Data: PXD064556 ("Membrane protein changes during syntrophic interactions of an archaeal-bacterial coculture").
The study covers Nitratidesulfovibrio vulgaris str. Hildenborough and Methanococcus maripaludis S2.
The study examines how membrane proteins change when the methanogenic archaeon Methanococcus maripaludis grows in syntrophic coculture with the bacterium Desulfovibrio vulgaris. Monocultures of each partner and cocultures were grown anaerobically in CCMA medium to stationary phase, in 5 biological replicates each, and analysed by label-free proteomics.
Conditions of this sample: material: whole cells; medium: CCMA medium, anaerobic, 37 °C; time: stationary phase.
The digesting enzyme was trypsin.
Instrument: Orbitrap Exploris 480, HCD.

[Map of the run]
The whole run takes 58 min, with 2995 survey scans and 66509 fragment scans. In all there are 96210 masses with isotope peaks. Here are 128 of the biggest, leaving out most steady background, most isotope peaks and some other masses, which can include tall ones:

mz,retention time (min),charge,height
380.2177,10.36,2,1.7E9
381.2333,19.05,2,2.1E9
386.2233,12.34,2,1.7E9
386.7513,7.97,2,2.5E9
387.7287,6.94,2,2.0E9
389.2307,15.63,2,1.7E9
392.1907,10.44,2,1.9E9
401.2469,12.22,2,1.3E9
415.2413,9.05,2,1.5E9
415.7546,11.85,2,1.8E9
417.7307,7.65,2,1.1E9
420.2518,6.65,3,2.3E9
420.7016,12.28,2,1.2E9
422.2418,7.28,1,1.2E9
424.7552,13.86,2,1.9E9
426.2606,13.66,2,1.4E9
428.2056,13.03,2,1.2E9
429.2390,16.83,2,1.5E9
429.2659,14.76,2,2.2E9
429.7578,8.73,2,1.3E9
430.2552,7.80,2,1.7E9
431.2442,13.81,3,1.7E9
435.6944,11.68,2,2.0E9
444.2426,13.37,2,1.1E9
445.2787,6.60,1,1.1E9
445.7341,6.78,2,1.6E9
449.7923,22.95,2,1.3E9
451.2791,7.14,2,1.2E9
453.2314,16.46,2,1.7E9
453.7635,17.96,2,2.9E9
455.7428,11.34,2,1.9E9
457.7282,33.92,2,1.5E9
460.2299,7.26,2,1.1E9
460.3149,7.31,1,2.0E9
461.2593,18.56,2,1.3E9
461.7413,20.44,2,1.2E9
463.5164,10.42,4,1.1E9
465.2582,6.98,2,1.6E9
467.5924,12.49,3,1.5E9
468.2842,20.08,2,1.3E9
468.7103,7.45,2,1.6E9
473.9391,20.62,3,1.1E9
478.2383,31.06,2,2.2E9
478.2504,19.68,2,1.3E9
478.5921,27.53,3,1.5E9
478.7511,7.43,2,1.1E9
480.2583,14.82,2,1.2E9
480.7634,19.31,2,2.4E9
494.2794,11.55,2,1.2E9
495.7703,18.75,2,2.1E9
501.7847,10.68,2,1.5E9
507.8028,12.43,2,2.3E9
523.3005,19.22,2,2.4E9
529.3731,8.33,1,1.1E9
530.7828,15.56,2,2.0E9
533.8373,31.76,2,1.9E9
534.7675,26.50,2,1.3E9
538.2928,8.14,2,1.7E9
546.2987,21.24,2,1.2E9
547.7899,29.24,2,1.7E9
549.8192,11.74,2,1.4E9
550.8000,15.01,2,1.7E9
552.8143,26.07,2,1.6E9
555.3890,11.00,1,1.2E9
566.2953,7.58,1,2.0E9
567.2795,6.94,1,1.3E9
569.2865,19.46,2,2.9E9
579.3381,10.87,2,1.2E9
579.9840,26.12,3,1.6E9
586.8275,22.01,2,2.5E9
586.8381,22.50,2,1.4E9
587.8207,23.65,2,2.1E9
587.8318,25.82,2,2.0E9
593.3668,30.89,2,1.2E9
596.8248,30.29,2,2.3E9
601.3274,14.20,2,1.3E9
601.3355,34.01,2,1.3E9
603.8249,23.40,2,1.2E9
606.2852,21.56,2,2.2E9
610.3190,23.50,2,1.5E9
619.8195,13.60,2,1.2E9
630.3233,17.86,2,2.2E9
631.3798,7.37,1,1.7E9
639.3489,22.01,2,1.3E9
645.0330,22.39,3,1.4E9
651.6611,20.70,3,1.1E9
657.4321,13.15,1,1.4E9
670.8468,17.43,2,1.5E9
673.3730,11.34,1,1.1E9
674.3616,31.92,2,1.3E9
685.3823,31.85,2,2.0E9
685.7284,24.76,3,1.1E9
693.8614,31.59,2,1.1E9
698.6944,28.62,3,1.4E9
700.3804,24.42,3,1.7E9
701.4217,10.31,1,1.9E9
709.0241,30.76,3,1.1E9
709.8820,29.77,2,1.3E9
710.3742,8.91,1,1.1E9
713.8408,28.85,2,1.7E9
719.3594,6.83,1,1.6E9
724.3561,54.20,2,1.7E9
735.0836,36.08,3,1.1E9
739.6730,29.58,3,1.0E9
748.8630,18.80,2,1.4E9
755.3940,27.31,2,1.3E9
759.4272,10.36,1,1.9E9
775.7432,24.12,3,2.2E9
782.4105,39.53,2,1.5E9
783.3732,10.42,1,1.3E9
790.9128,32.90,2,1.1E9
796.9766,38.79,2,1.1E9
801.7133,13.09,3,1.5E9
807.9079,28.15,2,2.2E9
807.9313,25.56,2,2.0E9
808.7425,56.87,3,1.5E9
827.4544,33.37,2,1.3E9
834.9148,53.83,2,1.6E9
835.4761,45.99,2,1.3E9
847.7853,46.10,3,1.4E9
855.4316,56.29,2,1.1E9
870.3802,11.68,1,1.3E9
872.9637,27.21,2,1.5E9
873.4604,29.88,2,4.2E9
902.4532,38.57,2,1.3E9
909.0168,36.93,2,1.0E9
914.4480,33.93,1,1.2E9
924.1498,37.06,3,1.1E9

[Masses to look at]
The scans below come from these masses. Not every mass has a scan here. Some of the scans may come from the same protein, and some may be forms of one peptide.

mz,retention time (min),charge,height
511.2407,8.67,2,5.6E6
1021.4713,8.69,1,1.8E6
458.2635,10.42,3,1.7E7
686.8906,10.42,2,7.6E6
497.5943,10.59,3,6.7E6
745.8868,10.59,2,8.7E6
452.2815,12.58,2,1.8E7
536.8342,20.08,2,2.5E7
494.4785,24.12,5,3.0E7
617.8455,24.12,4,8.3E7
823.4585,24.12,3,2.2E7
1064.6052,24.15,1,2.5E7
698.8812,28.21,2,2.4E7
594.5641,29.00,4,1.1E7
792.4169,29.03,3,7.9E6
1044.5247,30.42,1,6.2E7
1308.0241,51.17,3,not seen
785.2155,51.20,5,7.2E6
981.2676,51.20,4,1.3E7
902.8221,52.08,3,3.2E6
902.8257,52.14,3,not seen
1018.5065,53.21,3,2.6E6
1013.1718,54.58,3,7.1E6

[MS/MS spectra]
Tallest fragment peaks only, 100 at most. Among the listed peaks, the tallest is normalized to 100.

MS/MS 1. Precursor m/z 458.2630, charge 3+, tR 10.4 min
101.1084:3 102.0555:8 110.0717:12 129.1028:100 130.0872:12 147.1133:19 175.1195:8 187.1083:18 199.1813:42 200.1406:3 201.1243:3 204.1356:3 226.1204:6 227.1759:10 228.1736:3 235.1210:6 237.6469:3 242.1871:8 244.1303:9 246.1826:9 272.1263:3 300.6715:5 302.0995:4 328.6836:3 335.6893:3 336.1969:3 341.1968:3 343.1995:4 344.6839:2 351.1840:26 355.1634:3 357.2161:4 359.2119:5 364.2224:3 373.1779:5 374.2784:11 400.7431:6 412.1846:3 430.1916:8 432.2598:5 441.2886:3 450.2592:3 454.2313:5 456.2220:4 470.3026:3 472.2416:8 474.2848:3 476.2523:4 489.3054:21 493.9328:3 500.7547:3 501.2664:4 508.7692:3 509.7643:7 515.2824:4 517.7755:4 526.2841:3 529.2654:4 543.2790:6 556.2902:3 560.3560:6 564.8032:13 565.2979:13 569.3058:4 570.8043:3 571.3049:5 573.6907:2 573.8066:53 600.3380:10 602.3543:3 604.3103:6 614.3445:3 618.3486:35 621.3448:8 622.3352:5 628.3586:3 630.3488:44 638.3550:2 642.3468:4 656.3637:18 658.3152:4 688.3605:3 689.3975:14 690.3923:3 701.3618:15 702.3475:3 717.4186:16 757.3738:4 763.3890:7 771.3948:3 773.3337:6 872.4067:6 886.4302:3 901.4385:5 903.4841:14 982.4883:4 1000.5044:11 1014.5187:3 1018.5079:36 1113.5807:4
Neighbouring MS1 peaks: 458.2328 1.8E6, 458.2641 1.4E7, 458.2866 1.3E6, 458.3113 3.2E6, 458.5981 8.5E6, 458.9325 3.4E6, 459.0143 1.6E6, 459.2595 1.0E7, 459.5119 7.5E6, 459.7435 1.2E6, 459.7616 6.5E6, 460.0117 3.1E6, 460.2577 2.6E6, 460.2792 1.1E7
Fragment ions: y1 +K 147.11, y2 +V 246.18, y3 +K 374.28, y4 +D 489.31, y5 +E 618.35, y6 +V 717.42, y6^2 359.21, y8 +GE 903.48, y9 +D 1018.51, y10^2 +K 573.81, y11^2 +L 630.35, b2 +IL 227.18, b4 +KD 470.30, b6 +GE 656.36, b6^2 328.68, y1-H2O 129.10, y1-NH3 130.09, y2-H2O 228.17, y5-H2O 600.34, y5-H2O^2 300.67, y9-H2O 1000.50, y9-H2O^2 500.75, y10-H2O^2 564.80, y10-NH3^2 565.30, y11-H2O^2 621.34, b6-H2O 638.36, a2 199.18, internal-LK 242.19, internal-KD 244.13, internal-DGE 302.10, internal-DKV 343.20, internal-LKD 357.22, internal-VEDK 472.24, imm K 101.11, imm E 102.06
Best candidate: ILKDGEVEDKVK
Reliability: 99%
Source protein: CDC48 cell division cycle protein family member (MMP0176, Q6M0U2, Methanococcus maripaludis)

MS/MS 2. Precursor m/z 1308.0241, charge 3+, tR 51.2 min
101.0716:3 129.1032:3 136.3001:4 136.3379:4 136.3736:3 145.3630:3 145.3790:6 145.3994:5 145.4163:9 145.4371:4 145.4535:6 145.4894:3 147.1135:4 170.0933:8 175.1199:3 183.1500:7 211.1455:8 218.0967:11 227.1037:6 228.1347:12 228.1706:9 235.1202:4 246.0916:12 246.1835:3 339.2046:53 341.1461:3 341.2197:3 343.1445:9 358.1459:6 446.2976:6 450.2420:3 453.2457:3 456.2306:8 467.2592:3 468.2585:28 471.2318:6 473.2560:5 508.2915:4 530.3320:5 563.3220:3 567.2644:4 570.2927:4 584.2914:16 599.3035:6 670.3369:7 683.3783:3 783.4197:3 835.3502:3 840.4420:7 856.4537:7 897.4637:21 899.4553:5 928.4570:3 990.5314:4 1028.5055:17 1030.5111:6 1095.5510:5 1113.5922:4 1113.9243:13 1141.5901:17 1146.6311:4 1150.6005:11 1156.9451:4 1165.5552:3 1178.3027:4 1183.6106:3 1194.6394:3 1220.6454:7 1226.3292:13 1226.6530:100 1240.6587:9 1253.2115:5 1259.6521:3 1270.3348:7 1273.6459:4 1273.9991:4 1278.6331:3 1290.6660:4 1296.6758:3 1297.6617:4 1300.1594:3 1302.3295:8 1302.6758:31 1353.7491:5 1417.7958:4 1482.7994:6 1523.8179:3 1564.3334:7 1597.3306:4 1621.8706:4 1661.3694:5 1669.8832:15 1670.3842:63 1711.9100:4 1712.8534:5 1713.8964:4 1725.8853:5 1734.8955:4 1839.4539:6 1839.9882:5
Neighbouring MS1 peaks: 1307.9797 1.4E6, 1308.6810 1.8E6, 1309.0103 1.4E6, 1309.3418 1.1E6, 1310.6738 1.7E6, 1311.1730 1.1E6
Fragment ions: y1 +K 147.11, y2 +V 246.18, y4 +SL 446.30, y9^2 530.33, y13 1523.82, y20^2 1146.63, y24^2 1353.75, y25^2 +K 1417.80, y29^2 1669.88, y32^3 +PLQ 1226.33, b2 +NM 246.09, b3 +P 343.14, b4 +L 456.23, b5 +Q 584.29, b20^2 1150.60, y1-H2O 129.10, y2-H2O 228.17, y29-NH3^2 1661.37, b5-NH3 567.26, b20-H2O^2 1141.59, a2 218.10, prec-NH3^3 1302.33, imm Q 101.07
Best candidate: NMPLQPDYEKSDVISILNELVGEYDRSKIESLVK
Reliability: 90%
Source protein: CDC48 cell division cycle protein family member (MMP0176, Q6M0U2, Methanococcus maripaludis)
Looks chimeric with: LNLGSLGYNYSNLDDNTEINPEMLVLMGGLAMPHSK, charge 3, m/z 1307.64; its peaks: b2 228.13, b3 341.22, y4 468.26, y5 599.30, y6 670.34, y7 783.42, y8 840.44, y9 897.46, y10 1028.51, b10 1095.55, y12 1240.66

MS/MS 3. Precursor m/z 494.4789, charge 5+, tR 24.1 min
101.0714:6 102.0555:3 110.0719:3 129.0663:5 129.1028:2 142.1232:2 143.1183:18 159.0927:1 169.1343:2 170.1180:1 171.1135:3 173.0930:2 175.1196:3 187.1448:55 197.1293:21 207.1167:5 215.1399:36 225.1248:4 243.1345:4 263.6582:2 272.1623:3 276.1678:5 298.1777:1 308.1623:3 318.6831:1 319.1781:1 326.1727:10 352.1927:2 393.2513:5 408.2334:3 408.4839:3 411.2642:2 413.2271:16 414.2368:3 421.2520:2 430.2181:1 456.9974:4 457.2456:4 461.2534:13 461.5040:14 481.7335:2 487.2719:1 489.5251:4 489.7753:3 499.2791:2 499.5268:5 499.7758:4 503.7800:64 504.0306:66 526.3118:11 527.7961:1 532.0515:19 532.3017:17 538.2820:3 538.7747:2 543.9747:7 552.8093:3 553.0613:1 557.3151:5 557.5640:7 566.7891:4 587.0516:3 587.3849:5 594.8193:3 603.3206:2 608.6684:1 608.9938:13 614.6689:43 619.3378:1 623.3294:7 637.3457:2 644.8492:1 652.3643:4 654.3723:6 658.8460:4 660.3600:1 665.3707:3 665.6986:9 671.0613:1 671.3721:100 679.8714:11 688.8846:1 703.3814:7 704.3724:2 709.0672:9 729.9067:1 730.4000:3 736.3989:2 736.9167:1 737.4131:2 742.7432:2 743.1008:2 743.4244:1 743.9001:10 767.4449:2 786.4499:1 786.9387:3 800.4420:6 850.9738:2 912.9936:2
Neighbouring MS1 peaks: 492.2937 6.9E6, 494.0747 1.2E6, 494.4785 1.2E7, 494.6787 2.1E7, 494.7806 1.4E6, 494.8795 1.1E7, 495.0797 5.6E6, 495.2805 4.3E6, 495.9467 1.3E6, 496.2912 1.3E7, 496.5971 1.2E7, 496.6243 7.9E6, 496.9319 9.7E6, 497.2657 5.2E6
Fragment ions: y1 +R 175.12, y2 +T 276.17, y3 +H 413.23, y3^2 207.12, y4 +I 526.31, y4^2 263.66, y5 +Q 654.37, y6 +L 767.44, y12^2 737.41, y13^3 +R 543.97, y15^3 +PD 614.67, y16^3 +I 652.36, y17^3 +G 671.37, y18^3 +I 709.07, y19^3 +T 742.74, b2 +EI 243.13, b13^2 730.40, b13^3 487.27, y5-NH3 637.35, y5-H2O^2 318.68, y5-NH3^2 319.18, y11-NH3^2 660.36, y15-NH3^2 912.99, b2-H2O 225.12, b3-H2O 326.17, b9-NH3^2 489.78, a1 102.06, a2 215.14, internal-TIG 272.16, imm Q 101.07, imm H 110.07
Best candidate: EITIGIPDRHGRNEILQIHTR
Reliability: 99%
Source protein: CDC48 cell division cycle protein family member (MMP0176, Q6M0U2, Methanococcus maripaludis)

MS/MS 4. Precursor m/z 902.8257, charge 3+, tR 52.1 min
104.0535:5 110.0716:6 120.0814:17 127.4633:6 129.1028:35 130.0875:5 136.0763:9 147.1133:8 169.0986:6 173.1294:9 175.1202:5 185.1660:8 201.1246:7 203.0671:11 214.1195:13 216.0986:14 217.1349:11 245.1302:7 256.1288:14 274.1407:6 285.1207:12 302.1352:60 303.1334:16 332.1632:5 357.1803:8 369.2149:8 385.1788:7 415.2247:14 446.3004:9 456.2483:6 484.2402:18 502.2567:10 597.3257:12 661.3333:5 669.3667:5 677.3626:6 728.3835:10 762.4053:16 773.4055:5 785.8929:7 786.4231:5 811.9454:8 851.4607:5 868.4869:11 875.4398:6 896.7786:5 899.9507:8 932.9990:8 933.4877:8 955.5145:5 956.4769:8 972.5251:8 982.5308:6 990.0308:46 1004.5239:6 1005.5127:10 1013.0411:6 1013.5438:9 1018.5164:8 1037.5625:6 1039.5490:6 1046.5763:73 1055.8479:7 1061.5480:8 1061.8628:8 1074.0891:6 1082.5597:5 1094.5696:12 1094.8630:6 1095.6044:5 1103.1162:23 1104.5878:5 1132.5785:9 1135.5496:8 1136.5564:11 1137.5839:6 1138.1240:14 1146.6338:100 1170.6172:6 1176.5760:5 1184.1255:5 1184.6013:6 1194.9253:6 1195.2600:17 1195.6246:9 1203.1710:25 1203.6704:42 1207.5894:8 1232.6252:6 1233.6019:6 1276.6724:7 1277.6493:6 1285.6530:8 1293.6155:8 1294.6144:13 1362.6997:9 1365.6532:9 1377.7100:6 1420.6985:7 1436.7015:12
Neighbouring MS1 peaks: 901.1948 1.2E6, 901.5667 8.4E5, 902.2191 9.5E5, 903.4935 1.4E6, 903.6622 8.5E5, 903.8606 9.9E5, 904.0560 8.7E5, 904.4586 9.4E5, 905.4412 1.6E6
Against scan 2, the neutral mass is about 1215.60 Da lighter. Shared peaks include scan 2's y1, y4 and y20^2.
Fragment ions: y1 +K 147.11, y4 +SLV 446.30, y13^2 762.41, y14^2 +V 811.95, y15^2 +L 868.49, y16^2 +E 933.00, y17^2 +N 990.03, y18^2 +L 1046.58, y19^2 +I 1103.12, y20^2 +S 1146.63, y21^2 +I 1203.17, b2 +SD 203.07, b3 +V 302.14, b4 +I 415.22, b5 +S 502.26, y1-H2O 129.10, y1-NH3 130.09, y18-H2O^2 1037.56, y20-NH3^2 1138.12, b5-H2O 484.24, b6-H2O 597.33, a3 274.14, internal-IS-CO 173.13, internal-IS 201.12, internal-LNE 357.18, internal-NELV 456.25, imm Y 136.08, y21^2 iso1 1203.67
Best candidate: SDVISILNELVGEYDRSKIESLVK
Reliability: 99%
Source protein: CDC48 cell division cycle protein family member (MMP0176, Q6M0U2, Methanococcus maripaludis)
Looks chimeric with: SPAIAASAMATVDELSGGR, charge 2, m/z 902.46; its peaks: y1 175.12, b3 256.13, b4 369.21, y11 1135.55, y13 1293.62

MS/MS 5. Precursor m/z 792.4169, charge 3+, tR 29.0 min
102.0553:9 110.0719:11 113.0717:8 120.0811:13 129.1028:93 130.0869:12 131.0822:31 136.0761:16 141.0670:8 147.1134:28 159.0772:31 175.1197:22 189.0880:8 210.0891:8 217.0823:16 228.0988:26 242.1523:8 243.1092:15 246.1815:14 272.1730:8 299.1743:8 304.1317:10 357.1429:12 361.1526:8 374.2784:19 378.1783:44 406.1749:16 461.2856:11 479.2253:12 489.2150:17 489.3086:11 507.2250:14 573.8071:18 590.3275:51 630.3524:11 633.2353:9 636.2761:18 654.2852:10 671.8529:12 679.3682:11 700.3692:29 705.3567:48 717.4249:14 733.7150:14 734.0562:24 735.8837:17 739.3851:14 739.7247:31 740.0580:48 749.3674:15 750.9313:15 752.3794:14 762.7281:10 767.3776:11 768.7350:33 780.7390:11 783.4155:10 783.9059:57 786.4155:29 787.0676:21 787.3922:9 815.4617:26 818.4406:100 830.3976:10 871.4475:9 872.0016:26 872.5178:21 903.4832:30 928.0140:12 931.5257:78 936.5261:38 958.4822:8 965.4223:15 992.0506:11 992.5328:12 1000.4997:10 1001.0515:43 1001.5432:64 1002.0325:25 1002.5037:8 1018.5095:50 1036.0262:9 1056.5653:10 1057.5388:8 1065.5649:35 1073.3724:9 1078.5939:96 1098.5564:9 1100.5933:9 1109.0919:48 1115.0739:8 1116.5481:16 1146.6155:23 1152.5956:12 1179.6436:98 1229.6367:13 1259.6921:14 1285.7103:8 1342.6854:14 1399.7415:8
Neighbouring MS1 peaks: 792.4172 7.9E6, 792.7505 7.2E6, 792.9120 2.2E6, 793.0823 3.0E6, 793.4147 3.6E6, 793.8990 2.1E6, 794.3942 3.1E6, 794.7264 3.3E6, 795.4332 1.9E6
Against scan 1, this peptide measures about 1002.46 Da heavier. Recurring here: that scan's y2, y3, y4, y6, y8, y9, y10^2 and y11^2. Moved by the same mass: that scan's b2 to 1229.64 (b11 here).
Fragment ions: y1 +K 147.11, y2 +V 246.18, y3 +K 374.28, y4 +D 489.31, y6 +VE 717.42, y8 +GE 903.48, y9 +D 1018.51, y10 +K 1146.62, y10^2 573.81, y11 +L 1259.69, y11^2 630.35, y13^2 +KI 750.93, y14^2 +E 815.46, y15^2 +I 872.00, y16^2 +E 936.53, y17^2 +E 1001.05, y18^2 +E 1065.56, y19^2 +S 1109.09, y19^3 739.72, y20^2 +S 1152.60, y20^3 768.74, b2 +AS 159.08, b6 633.24, b10 1116.55, b11 +L 1229.64, b12^2 +K 679.37, b20^2 1115.07, y1-H2O 129.10, y1-NH3 130.09, y9-H2O 1000.50, y16-NH3^2 928.01, y17-H2O^2 992.05, y17-NH3^2 992.53, y18-H2O^2 1056.57, b2-H2O 141.07, b3-H2O 228.10, b4-H2O 357.14, b10-H2O 1098.56, a2 131.08, prec-H2O^3 786.42, imm E 102.06, y19^3 iso1 740.06
Best candidate: ASSEEEIEKILKDGEVEDKVK
Reliability: 99%
Source protein: CDC48 cell division cycle protein family member (MMP0176, Q6M0U2, Methanococcus maripaludis)

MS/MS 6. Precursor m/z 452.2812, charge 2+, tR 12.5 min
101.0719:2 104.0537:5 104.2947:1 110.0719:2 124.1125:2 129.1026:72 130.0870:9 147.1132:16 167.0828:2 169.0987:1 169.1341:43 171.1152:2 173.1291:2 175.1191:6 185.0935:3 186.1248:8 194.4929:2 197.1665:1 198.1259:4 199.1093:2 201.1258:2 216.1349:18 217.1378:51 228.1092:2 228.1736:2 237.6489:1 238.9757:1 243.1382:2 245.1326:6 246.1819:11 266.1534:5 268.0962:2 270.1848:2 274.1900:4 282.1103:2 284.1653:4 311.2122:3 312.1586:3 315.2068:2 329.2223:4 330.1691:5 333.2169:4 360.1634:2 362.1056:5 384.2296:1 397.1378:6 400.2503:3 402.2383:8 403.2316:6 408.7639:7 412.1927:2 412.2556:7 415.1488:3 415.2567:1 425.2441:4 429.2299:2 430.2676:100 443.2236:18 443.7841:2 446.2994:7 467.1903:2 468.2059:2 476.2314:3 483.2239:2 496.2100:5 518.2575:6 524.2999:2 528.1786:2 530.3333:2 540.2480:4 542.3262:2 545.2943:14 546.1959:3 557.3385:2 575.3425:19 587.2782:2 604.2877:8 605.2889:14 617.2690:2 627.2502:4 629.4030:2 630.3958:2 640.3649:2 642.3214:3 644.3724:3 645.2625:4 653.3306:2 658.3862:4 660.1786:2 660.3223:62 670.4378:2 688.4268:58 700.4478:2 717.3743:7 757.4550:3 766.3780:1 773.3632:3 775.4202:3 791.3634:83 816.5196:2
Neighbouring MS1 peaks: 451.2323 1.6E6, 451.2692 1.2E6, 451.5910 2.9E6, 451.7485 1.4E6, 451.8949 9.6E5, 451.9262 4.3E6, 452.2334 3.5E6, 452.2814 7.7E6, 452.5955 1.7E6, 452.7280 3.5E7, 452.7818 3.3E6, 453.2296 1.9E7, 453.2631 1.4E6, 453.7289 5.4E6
Against scan 2, the neutral mass is about 3018.50 Da lighter. The peaks in common include scan 2's y1, y2 and y4.
Fragment ions: y1 +K 147.11, y2 +V 246.18, y4 +SL 446.30, y5 +E 575.34, y6 +I 688.43, y7 +K 816.52, y7^2 408.76, b2 +SK 216.13, b3 +I 329.22, b5 +ES 545.29, b7 +LV 757.46, y1-H2O 129.10, y1-NH3 130.09, y2-H2O 228.17, y7-NH3^2 400.25, b2-H2O 198.13, b2-NH3 199.11, b3-H2O 311.21, b6-H2O 640.36, internal-IES-H2O 312.16, internal-IES 330.17
Best candidate: SKIESLVK
Reliability: 99%
Source protein: CDC48 cell division cycle protein family member (MMP0176, Q6M0U2, Methanococcus maripaludis)
Looks chimeric with: IMDDPSVK, charge 2, m/z 452.73; its peaks: b2 245.13, y3 333.22, y4 430.27, y6 660.32, y7 791.36

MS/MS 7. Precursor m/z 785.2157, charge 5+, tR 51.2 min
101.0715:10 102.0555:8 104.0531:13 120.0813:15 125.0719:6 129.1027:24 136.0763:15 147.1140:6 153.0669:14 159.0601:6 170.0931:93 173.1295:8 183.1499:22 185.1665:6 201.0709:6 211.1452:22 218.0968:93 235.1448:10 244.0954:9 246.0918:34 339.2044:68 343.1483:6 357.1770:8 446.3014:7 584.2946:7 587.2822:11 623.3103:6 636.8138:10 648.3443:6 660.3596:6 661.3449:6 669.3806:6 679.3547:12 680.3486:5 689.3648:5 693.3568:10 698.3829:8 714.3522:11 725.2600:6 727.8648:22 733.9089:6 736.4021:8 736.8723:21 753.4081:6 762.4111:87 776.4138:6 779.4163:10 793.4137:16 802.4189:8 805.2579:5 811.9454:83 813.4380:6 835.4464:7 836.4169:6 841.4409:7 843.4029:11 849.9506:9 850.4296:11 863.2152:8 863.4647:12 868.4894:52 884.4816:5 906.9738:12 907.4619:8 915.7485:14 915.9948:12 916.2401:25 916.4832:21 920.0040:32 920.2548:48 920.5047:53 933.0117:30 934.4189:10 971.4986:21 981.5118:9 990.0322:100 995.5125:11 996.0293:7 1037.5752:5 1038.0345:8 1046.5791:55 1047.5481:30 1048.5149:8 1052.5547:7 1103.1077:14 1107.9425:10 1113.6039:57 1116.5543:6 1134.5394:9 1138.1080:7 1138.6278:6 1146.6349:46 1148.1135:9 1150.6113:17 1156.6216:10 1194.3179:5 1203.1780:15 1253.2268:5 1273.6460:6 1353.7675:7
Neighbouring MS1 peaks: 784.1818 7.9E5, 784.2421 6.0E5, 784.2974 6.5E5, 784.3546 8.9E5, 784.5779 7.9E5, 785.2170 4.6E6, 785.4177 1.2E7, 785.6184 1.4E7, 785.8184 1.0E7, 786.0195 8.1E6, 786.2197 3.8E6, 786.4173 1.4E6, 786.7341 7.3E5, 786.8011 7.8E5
Same neutral mass as scan 2, in a different charge state and at about the same time. The peaks in common include scan 2's b2, b3, b5, y1, y4 and y20^2.
Fragment ions: y1 +K 147.11, y4 +SLV 446.30, y11^2 669.38, y12^2 +E 733.91, y13^2 +G 762.41, y14^2 +V 811.95, y15^2 +L 868.49, y16^2 +E 933.01, y17^2 +N 990.03, y17^3 660.36, y18^2 +L 1046.58, y19^2 +I 1103.11, y20^2 +S 1146.63, y21^2 +I 1203.18, y29^3 1113.60, b2 +NM 246.09, b3 +P 343.15, b5 +LQ 584.29, y1-H2O 129.10, y13-H2O^2 753.41, y17-NH3^2 981.51, y18-H2O^2 1037.58, y20-NH3^2 1138.11, a2 218.10, internal-PL-CO 183.15, internal-PL 211.15, internal-NE 244.10, internal-PLQ 339.20, internal-LNE 357.18, internal-PLQPDY 714.35, imm Q 101.07, imm E 102.06, imm M 104.05, imm Y 136.08
Best candidate: NMPLQPDYEKSDVISILNELVGEYDRSKIESLVK
Reliability: 99%
Source protein: CDC48 cell division cycle protein family member (MMP0176, Q6M0U2, Methanococcus maripaludis)

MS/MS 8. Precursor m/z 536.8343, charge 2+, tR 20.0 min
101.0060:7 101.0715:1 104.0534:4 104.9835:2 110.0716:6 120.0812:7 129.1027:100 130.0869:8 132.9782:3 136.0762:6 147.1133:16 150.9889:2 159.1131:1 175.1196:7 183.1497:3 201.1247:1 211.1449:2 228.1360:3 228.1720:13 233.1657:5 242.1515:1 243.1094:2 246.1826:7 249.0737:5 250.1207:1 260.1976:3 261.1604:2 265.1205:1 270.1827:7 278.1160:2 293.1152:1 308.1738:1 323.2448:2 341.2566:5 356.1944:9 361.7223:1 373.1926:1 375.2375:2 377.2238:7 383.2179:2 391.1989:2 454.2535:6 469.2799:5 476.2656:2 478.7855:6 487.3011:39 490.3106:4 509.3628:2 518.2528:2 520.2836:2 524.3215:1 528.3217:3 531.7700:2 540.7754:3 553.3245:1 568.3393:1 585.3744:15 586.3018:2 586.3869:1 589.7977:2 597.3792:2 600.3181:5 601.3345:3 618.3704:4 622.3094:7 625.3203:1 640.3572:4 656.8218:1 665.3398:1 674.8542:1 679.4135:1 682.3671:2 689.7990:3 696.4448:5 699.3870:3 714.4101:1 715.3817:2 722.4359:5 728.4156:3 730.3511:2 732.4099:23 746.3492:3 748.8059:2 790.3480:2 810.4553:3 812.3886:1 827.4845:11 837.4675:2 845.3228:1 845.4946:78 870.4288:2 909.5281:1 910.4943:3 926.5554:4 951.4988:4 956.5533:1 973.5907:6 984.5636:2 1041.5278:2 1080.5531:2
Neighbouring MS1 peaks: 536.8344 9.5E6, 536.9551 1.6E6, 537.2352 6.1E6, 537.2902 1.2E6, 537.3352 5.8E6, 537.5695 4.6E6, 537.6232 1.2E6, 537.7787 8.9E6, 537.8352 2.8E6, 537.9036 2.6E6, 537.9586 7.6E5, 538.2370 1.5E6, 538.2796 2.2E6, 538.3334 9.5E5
Fragment ions: y1 +K 147.11, y2 +V 246.18, y3 +M 377.22, y4 +L 490.31, y5 +Q 618.37, y6 +N 732.41, y7 +L 845.49, y8 +K 973.59, y8^2 487.30, b2 +VK 228.17, b3 +L 341.26, b6 +NQL 696.44, b7 +M 827.48, b8 +V 926.56, y1-H2O 129.10, y1-NH3 130.09, y6-NH3 715.38, y8-NH3^2 478.79, b2-NH3 211.14, b3-H2O 323.24, b6-NH3 679.41, b7-NH3 810.46, b8-NH3 909.53, prec-NH3^2 528.32, internal-LN 228.14, internal-QL 242.15, internal-NQ 243.11, internal-LNQ 356.19, internal-QLM 373.19, internal-LNQL 469.28, imm Q 101.07, imm M 104.05
Best candidate: VKLNQLMVK
Reliability: 99%
Source protein: CDC48 cell division cycle protein family member (MMP0176, Q6M0U2, Methanococcus maripaludis)
Looks chimeric with: FLVAHMGGGVSVAAHR, charge 3, m/z 536.96; its peaks: y1 175.12, b2 261.16, y3 383.22, y4 454.25, y5 553.32, y6 640.36, b9 870.43, y10 910.49, y11 1041.53

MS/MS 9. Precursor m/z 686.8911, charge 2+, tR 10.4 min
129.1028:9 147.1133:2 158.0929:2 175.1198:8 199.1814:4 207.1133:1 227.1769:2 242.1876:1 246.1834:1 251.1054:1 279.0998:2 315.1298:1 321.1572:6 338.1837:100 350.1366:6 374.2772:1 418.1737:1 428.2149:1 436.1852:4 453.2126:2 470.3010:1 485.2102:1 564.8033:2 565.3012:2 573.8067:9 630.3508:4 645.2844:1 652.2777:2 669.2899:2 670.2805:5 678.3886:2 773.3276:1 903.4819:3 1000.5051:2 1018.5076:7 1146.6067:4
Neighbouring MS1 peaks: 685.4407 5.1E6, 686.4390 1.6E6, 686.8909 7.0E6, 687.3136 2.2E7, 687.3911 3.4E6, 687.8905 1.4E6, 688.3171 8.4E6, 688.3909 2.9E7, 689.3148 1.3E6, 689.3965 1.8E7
The same neutral mass as scan 1, in a different charge state and at about the same time. Recurring here: that scan's b4, y1, y2, y3, y8, y9, y10^2 and y11^2.
Fragment ions: y1 +K 147.11, y2 +V 246.18, y3 +K 374.28, y8 903.48, y9 +D 1018.51, y10 +K 1146.61, y10^2 573.81, y11^2 +L 630.35, b2 +IL 227.18, b4 +KD 470.30, y1-H2O 129.10, y9-H2O 1000.51, y10-H2O^2 564.80, y10-NH3^2 565.30, a2 199.18
Best candidate: ILKDGEVEDKVK
Reliability: 99%
Source protein: CDC48 cell division cycle protein family member (MMP0176, Q6M0U2, Methanococcus maripaludis)

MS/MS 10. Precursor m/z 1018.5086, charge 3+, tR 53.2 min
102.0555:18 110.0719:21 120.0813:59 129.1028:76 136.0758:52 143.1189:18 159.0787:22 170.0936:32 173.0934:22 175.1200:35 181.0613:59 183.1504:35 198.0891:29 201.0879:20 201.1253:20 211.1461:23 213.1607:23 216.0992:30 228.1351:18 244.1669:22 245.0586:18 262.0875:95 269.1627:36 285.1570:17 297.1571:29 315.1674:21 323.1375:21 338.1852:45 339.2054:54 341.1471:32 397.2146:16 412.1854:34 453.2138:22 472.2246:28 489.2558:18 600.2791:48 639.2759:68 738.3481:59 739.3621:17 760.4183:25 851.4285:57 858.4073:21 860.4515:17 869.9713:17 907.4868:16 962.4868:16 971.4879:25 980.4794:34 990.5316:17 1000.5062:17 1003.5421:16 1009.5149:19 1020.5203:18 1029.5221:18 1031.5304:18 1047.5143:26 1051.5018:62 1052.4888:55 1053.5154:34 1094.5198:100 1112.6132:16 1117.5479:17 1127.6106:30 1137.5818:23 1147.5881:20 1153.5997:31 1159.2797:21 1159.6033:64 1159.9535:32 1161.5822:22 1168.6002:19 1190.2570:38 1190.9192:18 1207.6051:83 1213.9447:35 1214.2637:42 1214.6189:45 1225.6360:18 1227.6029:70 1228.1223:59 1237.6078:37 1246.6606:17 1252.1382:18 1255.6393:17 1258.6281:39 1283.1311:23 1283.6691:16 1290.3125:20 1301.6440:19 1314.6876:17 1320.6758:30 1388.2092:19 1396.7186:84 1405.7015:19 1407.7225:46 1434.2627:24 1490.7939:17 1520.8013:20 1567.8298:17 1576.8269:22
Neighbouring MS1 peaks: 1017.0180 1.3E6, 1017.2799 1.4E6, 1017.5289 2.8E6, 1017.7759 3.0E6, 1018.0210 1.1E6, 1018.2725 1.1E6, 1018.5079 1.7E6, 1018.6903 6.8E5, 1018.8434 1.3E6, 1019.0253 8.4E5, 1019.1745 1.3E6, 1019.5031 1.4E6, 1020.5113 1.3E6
Fragment ions: y1 +R 175.12, y3 +YD 453.21, y5 +GE 639.28, y6 +V 738.35, y7 +L 851.43, y8 +E 980.48, y9 +N 1094.52, y10 +L 1207.61, y11 +I 1320.68, y12 +S 1407.72, y13 +I 1520.80, y21^2 1227.60, y24^2 +PLQ 1396.72, b2 +NM(+15.99) 262.09, b4 +PL 472.22, b5 +Q 600.28, y18-NH3^2 1031.53, y22-NH3^2 1283.13, y24-NH3^2 1388.21, b2-CH4SO 198.09, b2-NH3 245.06, b15-H2O^2 858.41, b17-H2O^2 971.49, b22-NH3^2 1228.12, internal-PLQ 339.21, internal-QPD 341.15, imm E 102.06, imm Y 136.08
Best candidate: NM(+15.99)PLQPDYEKSDVISILNELVGEYDR
Reliability: 99%
Source protein: CDC48 cell division cycle protein family member (MMP0176, Q6M0U2, Methanococcus maripaludis)

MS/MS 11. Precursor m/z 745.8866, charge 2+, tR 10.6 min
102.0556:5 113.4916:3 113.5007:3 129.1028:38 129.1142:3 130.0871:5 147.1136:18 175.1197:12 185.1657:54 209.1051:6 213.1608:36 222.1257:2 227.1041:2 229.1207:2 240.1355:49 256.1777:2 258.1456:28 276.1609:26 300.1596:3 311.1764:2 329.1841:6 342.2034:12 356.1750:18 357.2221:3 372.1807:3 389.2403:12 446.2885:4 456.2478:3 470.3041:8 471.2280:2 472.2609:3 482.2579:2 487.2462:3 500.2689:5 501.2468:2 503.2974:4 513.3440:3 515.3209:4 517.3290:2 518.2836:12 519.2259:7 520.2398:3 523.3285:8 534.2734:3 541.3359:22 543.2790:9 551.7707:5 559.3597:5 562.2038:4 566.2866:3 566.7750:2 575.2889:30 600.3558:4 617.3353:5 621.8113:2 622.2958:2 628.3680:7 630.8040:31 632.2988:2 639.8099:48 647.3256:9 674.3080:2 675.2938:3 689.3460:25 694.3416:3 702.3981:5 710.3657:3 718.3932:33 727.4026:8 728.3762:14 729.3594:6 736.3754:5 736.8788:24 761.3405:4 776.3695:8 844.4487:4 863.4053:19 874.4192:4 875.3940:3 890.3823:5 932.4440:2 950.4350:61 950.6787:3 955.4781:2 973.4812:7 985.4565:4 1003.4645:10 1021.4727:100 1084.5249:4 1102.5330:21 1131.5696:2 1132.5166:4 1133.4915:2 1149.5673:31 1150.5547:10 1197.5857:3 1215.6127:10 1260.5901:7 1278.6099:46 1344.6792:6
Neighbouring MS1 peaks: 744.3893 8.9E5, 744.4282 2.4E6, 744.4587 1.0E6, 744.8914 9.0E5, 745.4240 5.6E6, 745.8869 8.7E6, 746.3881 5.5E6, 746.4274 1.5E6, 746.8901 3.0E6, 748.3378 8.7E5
Fragment ions: y1 +K 147.11, y2 +E 276.16, y3 +I 389.24, y4 +E 518.28, y5 +E 647.33, y6 +E 776.37, y7 +S 863.41, y8 +S 950.44, y9 +A 1021.47, y10 +K 1149.57, y10^2 575.29, y11 +E 1278.61, y11^2 639.81, y12^2 +V 689.35, b2 +LV 213.16, b3 +E 342.20, b4 +K 470.30, b5 +A 541.34, b6 +S 628.37, b8 +SE 844.45, b9 +E 973.48, b9^2 487.25, b10 +E 1102.53, b10^2 551.77, b11 +I 1215.61, y1-H2O 129.10, y1-NH3 130.09, y2-H2O 258.15, y4-H2O 500.27, y9-H2O 1003.46, y10-H2O 1131.57, y10-H2O^2 566.29, y10-NH3^2 566.78, y11-H2O 1260.59, y11-H2O^2 630.80, b5-H2O 523.33, b9-H2O 955.48, b10-H2O 1084.52, a2 185.17, a5 513.34, prec-H2O^2 736.88, internal-VE 229.12, internal-EKA 329.18, internal-EEI 372.18, imm E 102.06
Best candidate: LVEKASSEEEIEK
Reliability: 99%
Source protein: CDC48 cell division cycle protein family member (MMP0176, Q6M0U2, Methanococcus maripaludis)

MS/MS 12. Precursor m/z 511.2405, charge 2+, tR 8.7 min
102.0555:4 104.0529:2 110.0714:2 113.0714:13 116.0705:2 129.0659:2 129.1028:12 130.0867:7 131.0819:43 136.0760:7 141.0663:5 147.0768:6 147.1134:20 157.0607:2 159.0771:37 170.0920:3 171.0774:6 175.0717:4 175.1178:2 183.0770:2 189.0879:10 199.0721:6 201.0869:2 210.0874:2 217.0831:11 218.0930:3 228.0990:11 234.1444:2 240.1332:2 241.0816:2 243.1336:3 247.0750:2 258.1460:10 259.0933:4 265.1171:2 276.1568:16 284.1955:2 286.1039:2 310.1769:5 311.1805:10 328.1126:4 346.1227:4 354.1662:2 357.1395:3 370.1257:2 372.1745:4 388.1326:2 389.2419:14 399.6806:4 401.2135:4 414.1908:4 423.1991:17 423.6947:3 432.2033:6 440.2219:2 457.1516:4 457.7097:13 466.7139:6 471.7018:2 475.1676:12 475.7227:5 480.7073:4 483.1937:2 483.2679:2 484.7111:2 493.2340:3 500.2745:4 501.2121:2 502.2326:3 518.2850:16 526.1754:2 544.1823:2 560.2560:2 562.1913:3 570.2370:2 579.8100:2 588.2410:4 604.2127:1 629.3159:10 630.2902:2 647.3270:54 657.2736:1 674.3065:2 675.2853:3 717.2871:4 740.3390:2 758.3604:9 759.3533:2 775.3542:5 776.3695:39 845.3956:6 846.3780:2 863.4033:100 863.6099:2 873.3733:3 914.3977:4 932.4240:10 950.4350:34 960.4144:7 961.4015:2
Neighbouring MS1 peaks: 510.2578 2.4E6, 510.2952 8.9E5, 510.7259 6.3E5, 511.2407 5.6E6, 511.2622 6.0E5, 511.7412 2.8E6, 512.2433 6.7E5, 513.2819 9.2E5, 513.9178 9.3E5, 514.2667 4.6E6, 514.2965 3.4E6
Compared with scan 11, this peptide measures about 469.29 Da lighter. Shared peaks include that scan's y1, y2, y3, y4, y5, y6, y7 and y8. Shifted by that mass: scan 11's b6 to 159.08 (b2 here).
Fragment ions: y1 +K 147.11, y2 +E 276.16, y3 +I 389.24, y4 +E 518.29, y5 +E 647.33, y6 +E 776.37, y7 +S 863.40, y7^2 432.20, y8 +S 950.44, y8^2 475.72, b2 +AS 159.08, y1-H2O 129.10, y1-NH3 130.09, y2-H2O 258.15, y4-H2O 500.27, y5-H2O 629.32, y6-H2O 758.36, y7-H2O 845.40, y7-NH3 846.38, y7-H2O^2 423.20, y7-NH3^2 423.69, y8-H2O 932.42, y8-H2O^2 466.71, b2-H2O 141.07, b3-H2O 228.10, b4-H2O 357.14, a2 131.08, prec-H2O^2 502.23, internal-SS-CO 147.08, internal-SS-H2O 157.06, internal-SS 175.07, internal-SE-CO 189.09, internal-SE-H2O 199.07, internal-SE 217.08, internal-EE-H2O 241.08, internal-EI 243.13, internal-EE 259.09, internal-SEEE 475.17, imm E 102.06
Best candidate: ASSEEEIEK
Reliability: 99%
Source protein: CDC48 cell division cycle protein family member (MMP0176, Q6M0U2, Methanococcus maripaludis)

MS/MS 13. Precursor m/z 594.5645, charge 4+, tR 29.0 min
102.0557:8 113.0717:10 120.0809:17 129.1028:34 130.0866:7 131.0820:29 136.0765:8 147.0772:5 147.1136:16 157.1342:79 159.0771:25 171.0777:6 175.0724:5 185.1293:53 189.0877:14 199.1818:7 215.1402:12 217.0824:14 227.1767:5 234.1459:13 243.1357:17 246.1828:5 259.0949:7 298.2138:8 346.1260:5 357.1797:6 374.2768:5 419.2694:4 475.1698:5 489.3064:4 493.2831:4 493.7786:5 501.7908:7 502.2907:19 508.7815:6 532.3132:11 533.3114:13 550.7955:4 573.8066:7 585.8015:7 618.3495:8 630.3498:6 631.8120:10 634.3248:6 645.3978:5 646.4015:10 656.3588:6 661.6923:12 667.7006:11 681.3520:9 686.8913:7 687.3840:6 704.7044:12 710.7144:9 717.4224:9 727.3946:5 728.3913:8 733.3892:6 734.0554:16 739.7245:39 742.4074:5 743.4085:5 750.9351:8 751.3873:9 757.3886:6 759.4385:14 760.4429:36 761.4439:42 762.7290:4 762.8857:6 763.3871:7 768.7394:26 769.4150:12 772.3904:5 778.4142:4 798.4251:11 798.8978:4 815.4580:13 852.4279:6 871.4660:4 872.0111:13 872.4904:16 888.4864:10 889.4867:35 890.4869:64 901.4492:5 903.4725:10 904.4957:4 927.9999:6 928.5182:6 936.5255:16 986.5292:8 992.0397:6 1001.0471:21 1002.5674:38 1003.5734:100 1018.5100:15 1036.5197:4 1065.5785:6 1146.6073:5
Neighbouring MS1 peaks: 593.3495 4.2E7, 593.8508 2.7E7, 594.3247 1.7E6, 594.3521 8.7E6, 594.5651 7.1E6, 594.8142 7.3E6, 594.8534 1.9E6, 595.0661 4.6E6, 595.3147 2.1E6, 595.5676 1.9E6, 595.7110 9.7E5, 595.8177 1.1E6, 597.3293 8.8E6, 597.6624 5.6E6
Same neutral mass as scan 5, at another charge and at about the same time. Recurring here: scan 5's y13^2, y14^2, y15^2, y16^2, y17^2, y18^2, y19^3 and y20^3.
Fragment ions: y1 +K 147.11, y2 +V 246.18, y3 +K 374.28, y4 +D 489.31, y5 +E 618.35, y6 +V 717.42, y9 +DGE 1018.51, y10 +K 1146.61, y10^2 573.81, y11^2 +L 630.35, y12^2 +I 686.89, y13^2 +K 750.94, y14^2 +E 815.46, y15^2 +I 872.01, y16^2 +E 936.53, y17^2 +E 1001.05, y17^3 667.70, y18^2 +E 1065.58, y18^3 710.71, y19^3 +S 739.72, y20^3 +S 768.74, b2 +AS 159.08, y1-H2O 129.10, y1-NH3 130.09, y17-H2O^2 992.04, a2 131.08, internal-SEE 346.13, internal-SEEE 475.17, imm E 102.06
Best candidate: ASSEEEIEKILKDGEVEDKVK
Reliability: 99%
Source protein: CDC48 cell division cycle protein family member (MMP0176, Q6M0U2, Methanococcus maripaludis)
Looks chimeric with: AILENLNALSK, charge 2, m/z 593.35; its peaks: b2 185.13, y2 234.15, b3 298.21, y5 532.31, y6 645.40, y7 759.44, y8 888.49

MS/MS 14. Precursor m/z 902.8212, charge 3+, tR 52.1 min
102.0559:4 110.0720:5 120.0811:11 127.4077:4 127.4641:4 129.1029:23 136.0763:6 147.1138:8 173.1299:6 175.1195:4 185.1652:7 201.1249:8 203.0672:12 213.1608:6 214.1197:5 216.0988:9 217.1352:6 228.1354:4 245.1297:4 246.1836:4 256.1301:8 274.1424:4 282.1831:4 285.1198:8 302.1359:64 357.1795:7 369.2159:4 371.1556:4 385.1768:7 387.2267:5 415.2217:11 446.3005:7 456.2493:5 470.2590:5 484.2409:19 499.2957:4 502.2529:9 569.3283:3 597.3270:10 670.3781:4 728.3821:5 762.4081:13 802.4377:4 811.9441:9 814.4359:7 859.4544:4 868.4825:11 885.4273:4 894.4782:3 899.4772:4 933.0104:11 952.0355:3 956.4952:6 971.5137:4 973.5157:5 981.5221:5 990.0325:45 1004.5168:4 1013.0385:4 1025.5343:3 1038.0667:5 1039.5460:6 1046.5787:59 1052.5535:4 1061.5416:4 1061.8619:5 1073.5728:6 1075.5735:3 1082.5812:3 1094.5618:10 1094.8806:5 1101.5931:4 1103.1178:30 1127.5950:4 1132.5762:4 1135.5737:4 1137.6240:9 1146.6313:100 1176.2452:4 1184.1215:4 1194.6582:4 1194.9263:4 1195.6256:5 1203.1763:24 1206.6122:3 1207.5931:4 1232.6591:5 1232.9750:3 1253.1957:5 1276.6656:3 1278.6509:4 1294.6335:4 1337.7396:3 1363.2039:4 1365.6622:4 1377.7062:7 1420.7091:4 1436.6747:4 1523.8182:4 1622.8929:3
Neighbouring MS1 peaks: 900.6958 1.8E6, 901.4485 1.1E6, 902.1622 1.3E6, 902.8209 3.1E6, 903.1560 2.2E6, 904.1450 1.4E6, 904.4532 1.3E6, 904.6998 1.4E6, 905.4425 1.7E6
Same precursor as scan 4 and at about the same time. The peaks in common include scan 4's y14^2, y15^2, y16^2, y17^2, y18^2, y19^2, y20^2 and y21^2.
Fragment ions: y1 +K 147.11, y2 +V 246.18, y4 +SL 446.30, y11 1337.74, y13 +GE 1523.82, y13^2 762.41, y14 +V 1622.89, y14^2 811.94, y15^2 +L 868.48, y16^2 +E 933.01, y17^2 +N 990.03, y18^2 +L 1046.58, y19^2 +I 1103.12, y20^2 +S 1146.63, y21^2 +I 1203.18, b2 +SD 203.07, b3 +V 302.14, b4 +I 415.22, b5 +S 502.25, b9 971.51, y1-H2O 129.10, y17-NH3^2 981.52, y18-NH3^2 1038.07, y20-H2O^2 1137.62, y21-NH3^2 1194.66, b5-H2O 484.24, b6-H2O 597.33, a3 274.14, a4 387.23, internal-IS-CO 173.13, internal-VI-CO 185.17, internal-IS 201.12, internal-VI 213.16, internal-LN 228.14, internal-LNE 357.18, internal-NELV 456.25, imm E 102.06, imm Y 136.08
Best candidate: SDVISILNELVGEYDRSKIESLVK
Reliability: 90%
Source protein: CDC48 cell division cycle protein family member (MMP0176, Q6M0U2, Methanococcus maripaludis)

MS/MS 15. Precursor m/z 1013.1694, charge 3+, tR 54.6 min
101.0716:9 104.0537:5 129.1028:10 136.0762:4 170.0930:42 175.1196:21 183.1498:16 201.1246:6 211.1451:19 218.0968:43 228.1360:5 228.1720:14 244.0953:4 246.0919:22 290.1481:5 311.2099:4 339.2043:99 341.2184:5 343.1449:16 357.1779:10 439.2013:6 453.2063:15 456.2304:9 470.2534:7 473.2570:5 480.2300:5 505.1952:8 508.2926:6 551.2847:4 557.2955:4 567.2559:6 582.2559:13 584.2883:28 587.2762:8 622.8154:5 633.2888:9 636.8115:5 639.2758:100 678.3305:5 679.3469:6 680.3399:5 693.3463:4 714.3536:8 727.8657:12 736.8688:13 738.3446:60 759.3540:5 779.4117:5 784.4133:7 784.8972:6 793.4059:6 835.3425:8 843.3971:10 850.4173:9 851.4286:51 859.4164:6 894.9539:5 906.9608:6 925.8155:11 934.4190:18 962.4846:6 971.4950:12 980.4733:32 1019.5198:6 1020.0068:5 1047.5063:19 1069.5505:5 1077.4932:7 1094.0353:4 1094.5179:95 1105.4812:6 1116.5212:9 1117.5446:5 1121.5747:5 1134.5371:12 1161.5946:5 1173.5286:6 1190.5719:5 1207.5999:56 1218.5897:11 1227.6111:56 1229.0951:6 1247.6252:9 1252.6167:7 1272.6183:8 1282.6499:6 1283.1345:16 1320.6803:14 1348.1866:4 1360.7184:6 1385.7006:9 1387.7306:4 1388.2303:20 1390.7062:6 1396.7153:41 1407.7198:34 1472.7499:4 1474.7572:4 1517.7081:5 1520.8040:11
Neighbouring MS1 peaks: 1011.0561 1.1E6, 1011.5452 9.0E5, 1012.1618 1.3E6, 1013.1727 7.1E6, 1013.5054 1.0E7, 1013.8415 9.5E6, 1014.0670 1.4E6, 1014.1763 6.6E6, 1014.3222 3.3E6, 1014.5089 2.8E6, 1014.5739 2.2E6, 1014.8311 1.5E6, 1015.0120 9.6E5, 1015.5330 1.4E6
Relative to scan 10, the neutral mass is about 16.02 Da lighter. Shared peaks include that scan's y8, y9, y10, y11, y12, y13, y21^2 and y24^2.
Fragment ions: y1 +R 175.12, y2 +D 290.15, y3 +Y 453.21, y4 +E 582.26, y5 +G 639.28, y6 +V 738.34, y7 +L 851.43, y8 +E 980.47, y9 +N 1094.52, y10 +L 1207.60, y11 +I 1320.68, y12 +S 1407.72, y13 +I 1520.80, y19^2 1121.57, y21^2 +PD 1227.61, y23^2 +LQ 1348.19, y24^2 +P 1396.72, b2 +NM 246.09, b3 +P 343.14, b4 +L 456.23, b5 +Q 584.29, b13 1517.71, b13^2 759.35, b15^2 +IS 859.42, b19^2 1094.04, y9-NH3 1077.49, y10-NH3 1190.57, y22-NH3^2 1283.13, b4-NH3 439.20, a2 218.10, internal-PL-CO 183.15, internal-IS 201.12, internal-PL 211.15, internal-LN 228.14, internal-NE 244.10, internal-PLQ 339.20, internal-ILN 341.22, internal-LNE 357.18, internal-PDYE 505.20, internal-PLQPD 551.28, internal-PDYEK 633.29, internal-PLQPDY 714.35, imm Q 101.07, imm M 104.05, imm Y 136.08
Best candidate: NMPLQPDYEKSDVISILNELVGEYDR
Reliability: 99%
Source protein: CDC48 cell division cycle protein family member (MMP0176, Q6M0U2, Methanococcus maripaludis)

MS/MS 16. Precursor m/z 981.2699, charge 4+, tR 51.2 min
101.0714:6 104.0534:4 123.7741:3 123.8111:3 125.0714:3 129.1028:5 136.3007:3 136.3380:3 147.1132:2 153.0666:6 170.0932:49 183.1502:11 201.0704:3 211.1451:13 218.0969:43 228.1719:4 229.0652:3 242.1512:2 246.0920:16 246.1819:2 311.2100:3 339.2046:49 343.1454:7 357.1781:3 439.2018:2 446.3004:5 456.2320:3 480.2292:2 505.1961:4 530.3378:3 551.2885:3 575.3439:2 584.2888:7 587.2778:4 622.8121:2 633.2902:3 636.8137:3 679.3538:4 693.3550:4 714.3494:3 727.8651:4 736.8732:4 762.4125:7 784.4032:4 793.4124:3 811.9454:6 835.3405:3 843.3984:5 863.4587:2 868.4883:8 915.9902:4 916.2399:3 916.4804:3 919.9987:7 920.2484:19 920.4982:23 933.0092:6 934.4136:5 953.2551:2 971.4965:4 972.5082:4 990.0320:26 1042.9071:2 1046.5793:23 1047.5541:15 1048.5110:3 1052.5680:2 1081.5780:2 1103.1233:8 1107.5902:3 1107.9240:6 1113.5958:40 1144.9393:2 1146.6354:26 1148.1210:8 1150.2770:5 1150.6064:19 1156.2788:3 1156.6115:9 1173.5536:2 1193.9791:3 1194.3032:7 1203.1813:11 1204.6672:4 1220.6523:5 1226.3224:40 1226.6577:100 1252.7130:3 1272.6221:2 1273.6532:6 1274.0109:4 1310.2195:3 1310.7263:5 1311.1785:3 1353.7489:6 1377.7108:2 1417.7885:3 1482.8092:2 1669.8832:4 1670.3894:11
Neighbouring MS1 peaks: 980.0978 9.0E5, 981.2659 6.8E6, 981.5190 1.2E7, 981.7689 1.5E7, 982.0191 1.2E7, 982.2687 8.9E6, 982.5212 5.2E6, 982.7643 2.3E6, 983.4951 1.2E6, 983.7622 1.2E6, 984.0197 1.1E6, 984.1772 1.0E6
Same neutral mass as scan 2, in a different charge state and at about the same time. Recurring here: that scan's y2, y4, y9^2, y20^2, y24^2, y25^2, y29^2 and y32^3.
Fragment ions: y1 +K 147.11, y2 +V 246.18, y4 +SL 446.30, y5 +E 575.34, y9^2 530.34, y13^2 762.41, y14^2 +V 811.95, y15^2 +L 868.49, y16^2 +E 933.01, y17^2 +N 990.03, y18^2 +L 1046.58, y19^2 +I 1103.12, y20^2 +S 1146.64, y21^2 +I 1203.18, y22^2 +V 1252.71, y23^2 +D 1310.22, y24^2 +S 1353.75, y25^2 +K 1417.79, y27^3 +YE 1042.91, y29^2 +PD 1669.88, y29^3 1113.60, y30^3 +Q 1156.28, y31^3 +L 1193.98, y32^3 +P 1226.32, y32^4 920.00, b2 +NM 246.09, b3 +P 343.15, b4 +L 456.23, b5 +Q 584.29, b17^2 972.51, y1-H2O 129.10, y2-H2O 228.17, b2-NH3 229.07, b4-NH3 439.20, a2 218.10, internal-PLQ 339.20, internal-LNE 357.18, internal-PDYE 505.20, internal-PLQPD 551.29, internal-PDYEK 633.29, internal-PLQPDY 714.35, imm Q 101.07, imm M 104.05, y32^4 iso1 920.25, y32^4 iso2 920.50, y30^3 iso1 1156.61, y31^3 iso1 1194.30, y32^3 iso1 1226.66, y23^2 iso1 1310.73, y29^2 iso1 1670.39
Best candidate: NMPLQPDYEKSDVISILNELVGEYDRSKIESLVK
Reliability: 99%
Source protein: CDC48 cell division cycle protein family member (MMP0176, Q6M0U2, Methanococcus maripaludis)

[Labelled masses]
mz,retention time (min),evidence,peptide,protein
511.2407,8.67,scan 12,ASSEEEIEK,CDC48 cell division cycle protein family member (Q6M0U2)
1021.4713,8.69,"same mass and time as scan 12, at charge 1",ASSEEEIEK,CDC48 cell division cycle protein family member (Q6M0U2)
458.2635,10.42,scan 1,ILKDGEVEDKVK,CDC48 cell division cycle protein family member (Q6M0U2)
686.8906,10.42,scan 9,ILKDGEVEDKVK,CDC48 cell division cycle protein family member (Q6M0U2)
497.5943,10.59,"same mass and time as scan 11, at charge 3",LVEKASSEEEIEK,CDC48 cell division cycle protein family member (Q6M0U2)
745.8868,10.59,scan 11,LVEKASSEEEIEK,CDC48 cell division cycle protein family member (Q6M0U2)
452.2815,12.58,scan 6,SKIESLVK,CDC48 cell division cycle protein family member (Q6M0U2)
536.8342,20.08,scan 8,VKLNQLMVK,CDC48 cell division cycle protein family member (Q6M0U2)
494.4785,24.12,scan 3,EITIGIPDRHGRNEILQIHTR,CDC48 cell division cycle protein family member (Q6M0U2)
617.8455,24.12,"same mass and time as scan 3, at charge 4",EITIGIPDRHGRNEILQIHTR,CDC48 cell division cycle protein family member (Q6M0U2)
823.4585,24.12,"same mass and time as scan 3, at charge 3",EITIGIPDRHGRNEILQIHTR,CDC48 cell division cycle protein family member (Q6M0U2)
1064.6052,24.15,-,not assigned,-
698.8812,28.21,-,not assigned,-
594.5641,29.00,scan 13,ASSEEEIEKILKDGEVEDKVK,CDC48 cell division cycle protein family member (Q6M0U2)
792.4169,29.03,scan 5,ASSEEEIEKILKDGEVEDKVK,CDC48 cell division cycle protein family member (Q6M0U2)
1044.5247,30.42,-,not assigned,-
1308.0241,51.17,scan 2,NMPLQPDYEKSDVISILNELVGEYDRSKIESLVK,CDC48 cell division cycle protein family member (Q6M0U2)
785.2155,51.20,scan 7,NMPLQPDYEKSDVISILNELVGEYDRSKIESLVK,CDC48 cell division cycle protein family member (Q6M0U2)
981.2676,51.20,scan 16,NMPLQPDYEKSDVISILNELVGEYDRSKIESLVK,CDC48 cell division cycle protein family member (Q6M0U2)
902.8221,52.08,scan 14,SDVISILNELVGEYDRSKIESLVK,CDC48 cell division cycle protein family member (Q6M0U2)
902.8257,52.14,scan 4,SDVISILNELVGEYDRSKIESLVK,CDC48 cell division cycle protein family member (Q6M0U2)
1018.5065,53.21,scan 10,NM(+15.99)PLQPDYEKSDVISILNELVGEYDR,CDC48 cell division cycle protein family member (Q6M0U2)
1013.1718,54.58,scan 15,NMPLQPDYEKSDVISILNELVGEYDR,CDC48 cell division cycle protein family member (Q6M0U2)

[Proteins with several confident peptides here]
- Scans 1, 2, 3, 4, 5, 6, 7, 8, 9, 10, 11, 12, 13, 14, 15 and 16: 10 peptides of CDC48 cell division cycle protein family member (MMP0176, Q6M0U2, Methanococcus maripaludis). These scans cover residues 339-427 of its 788 residues.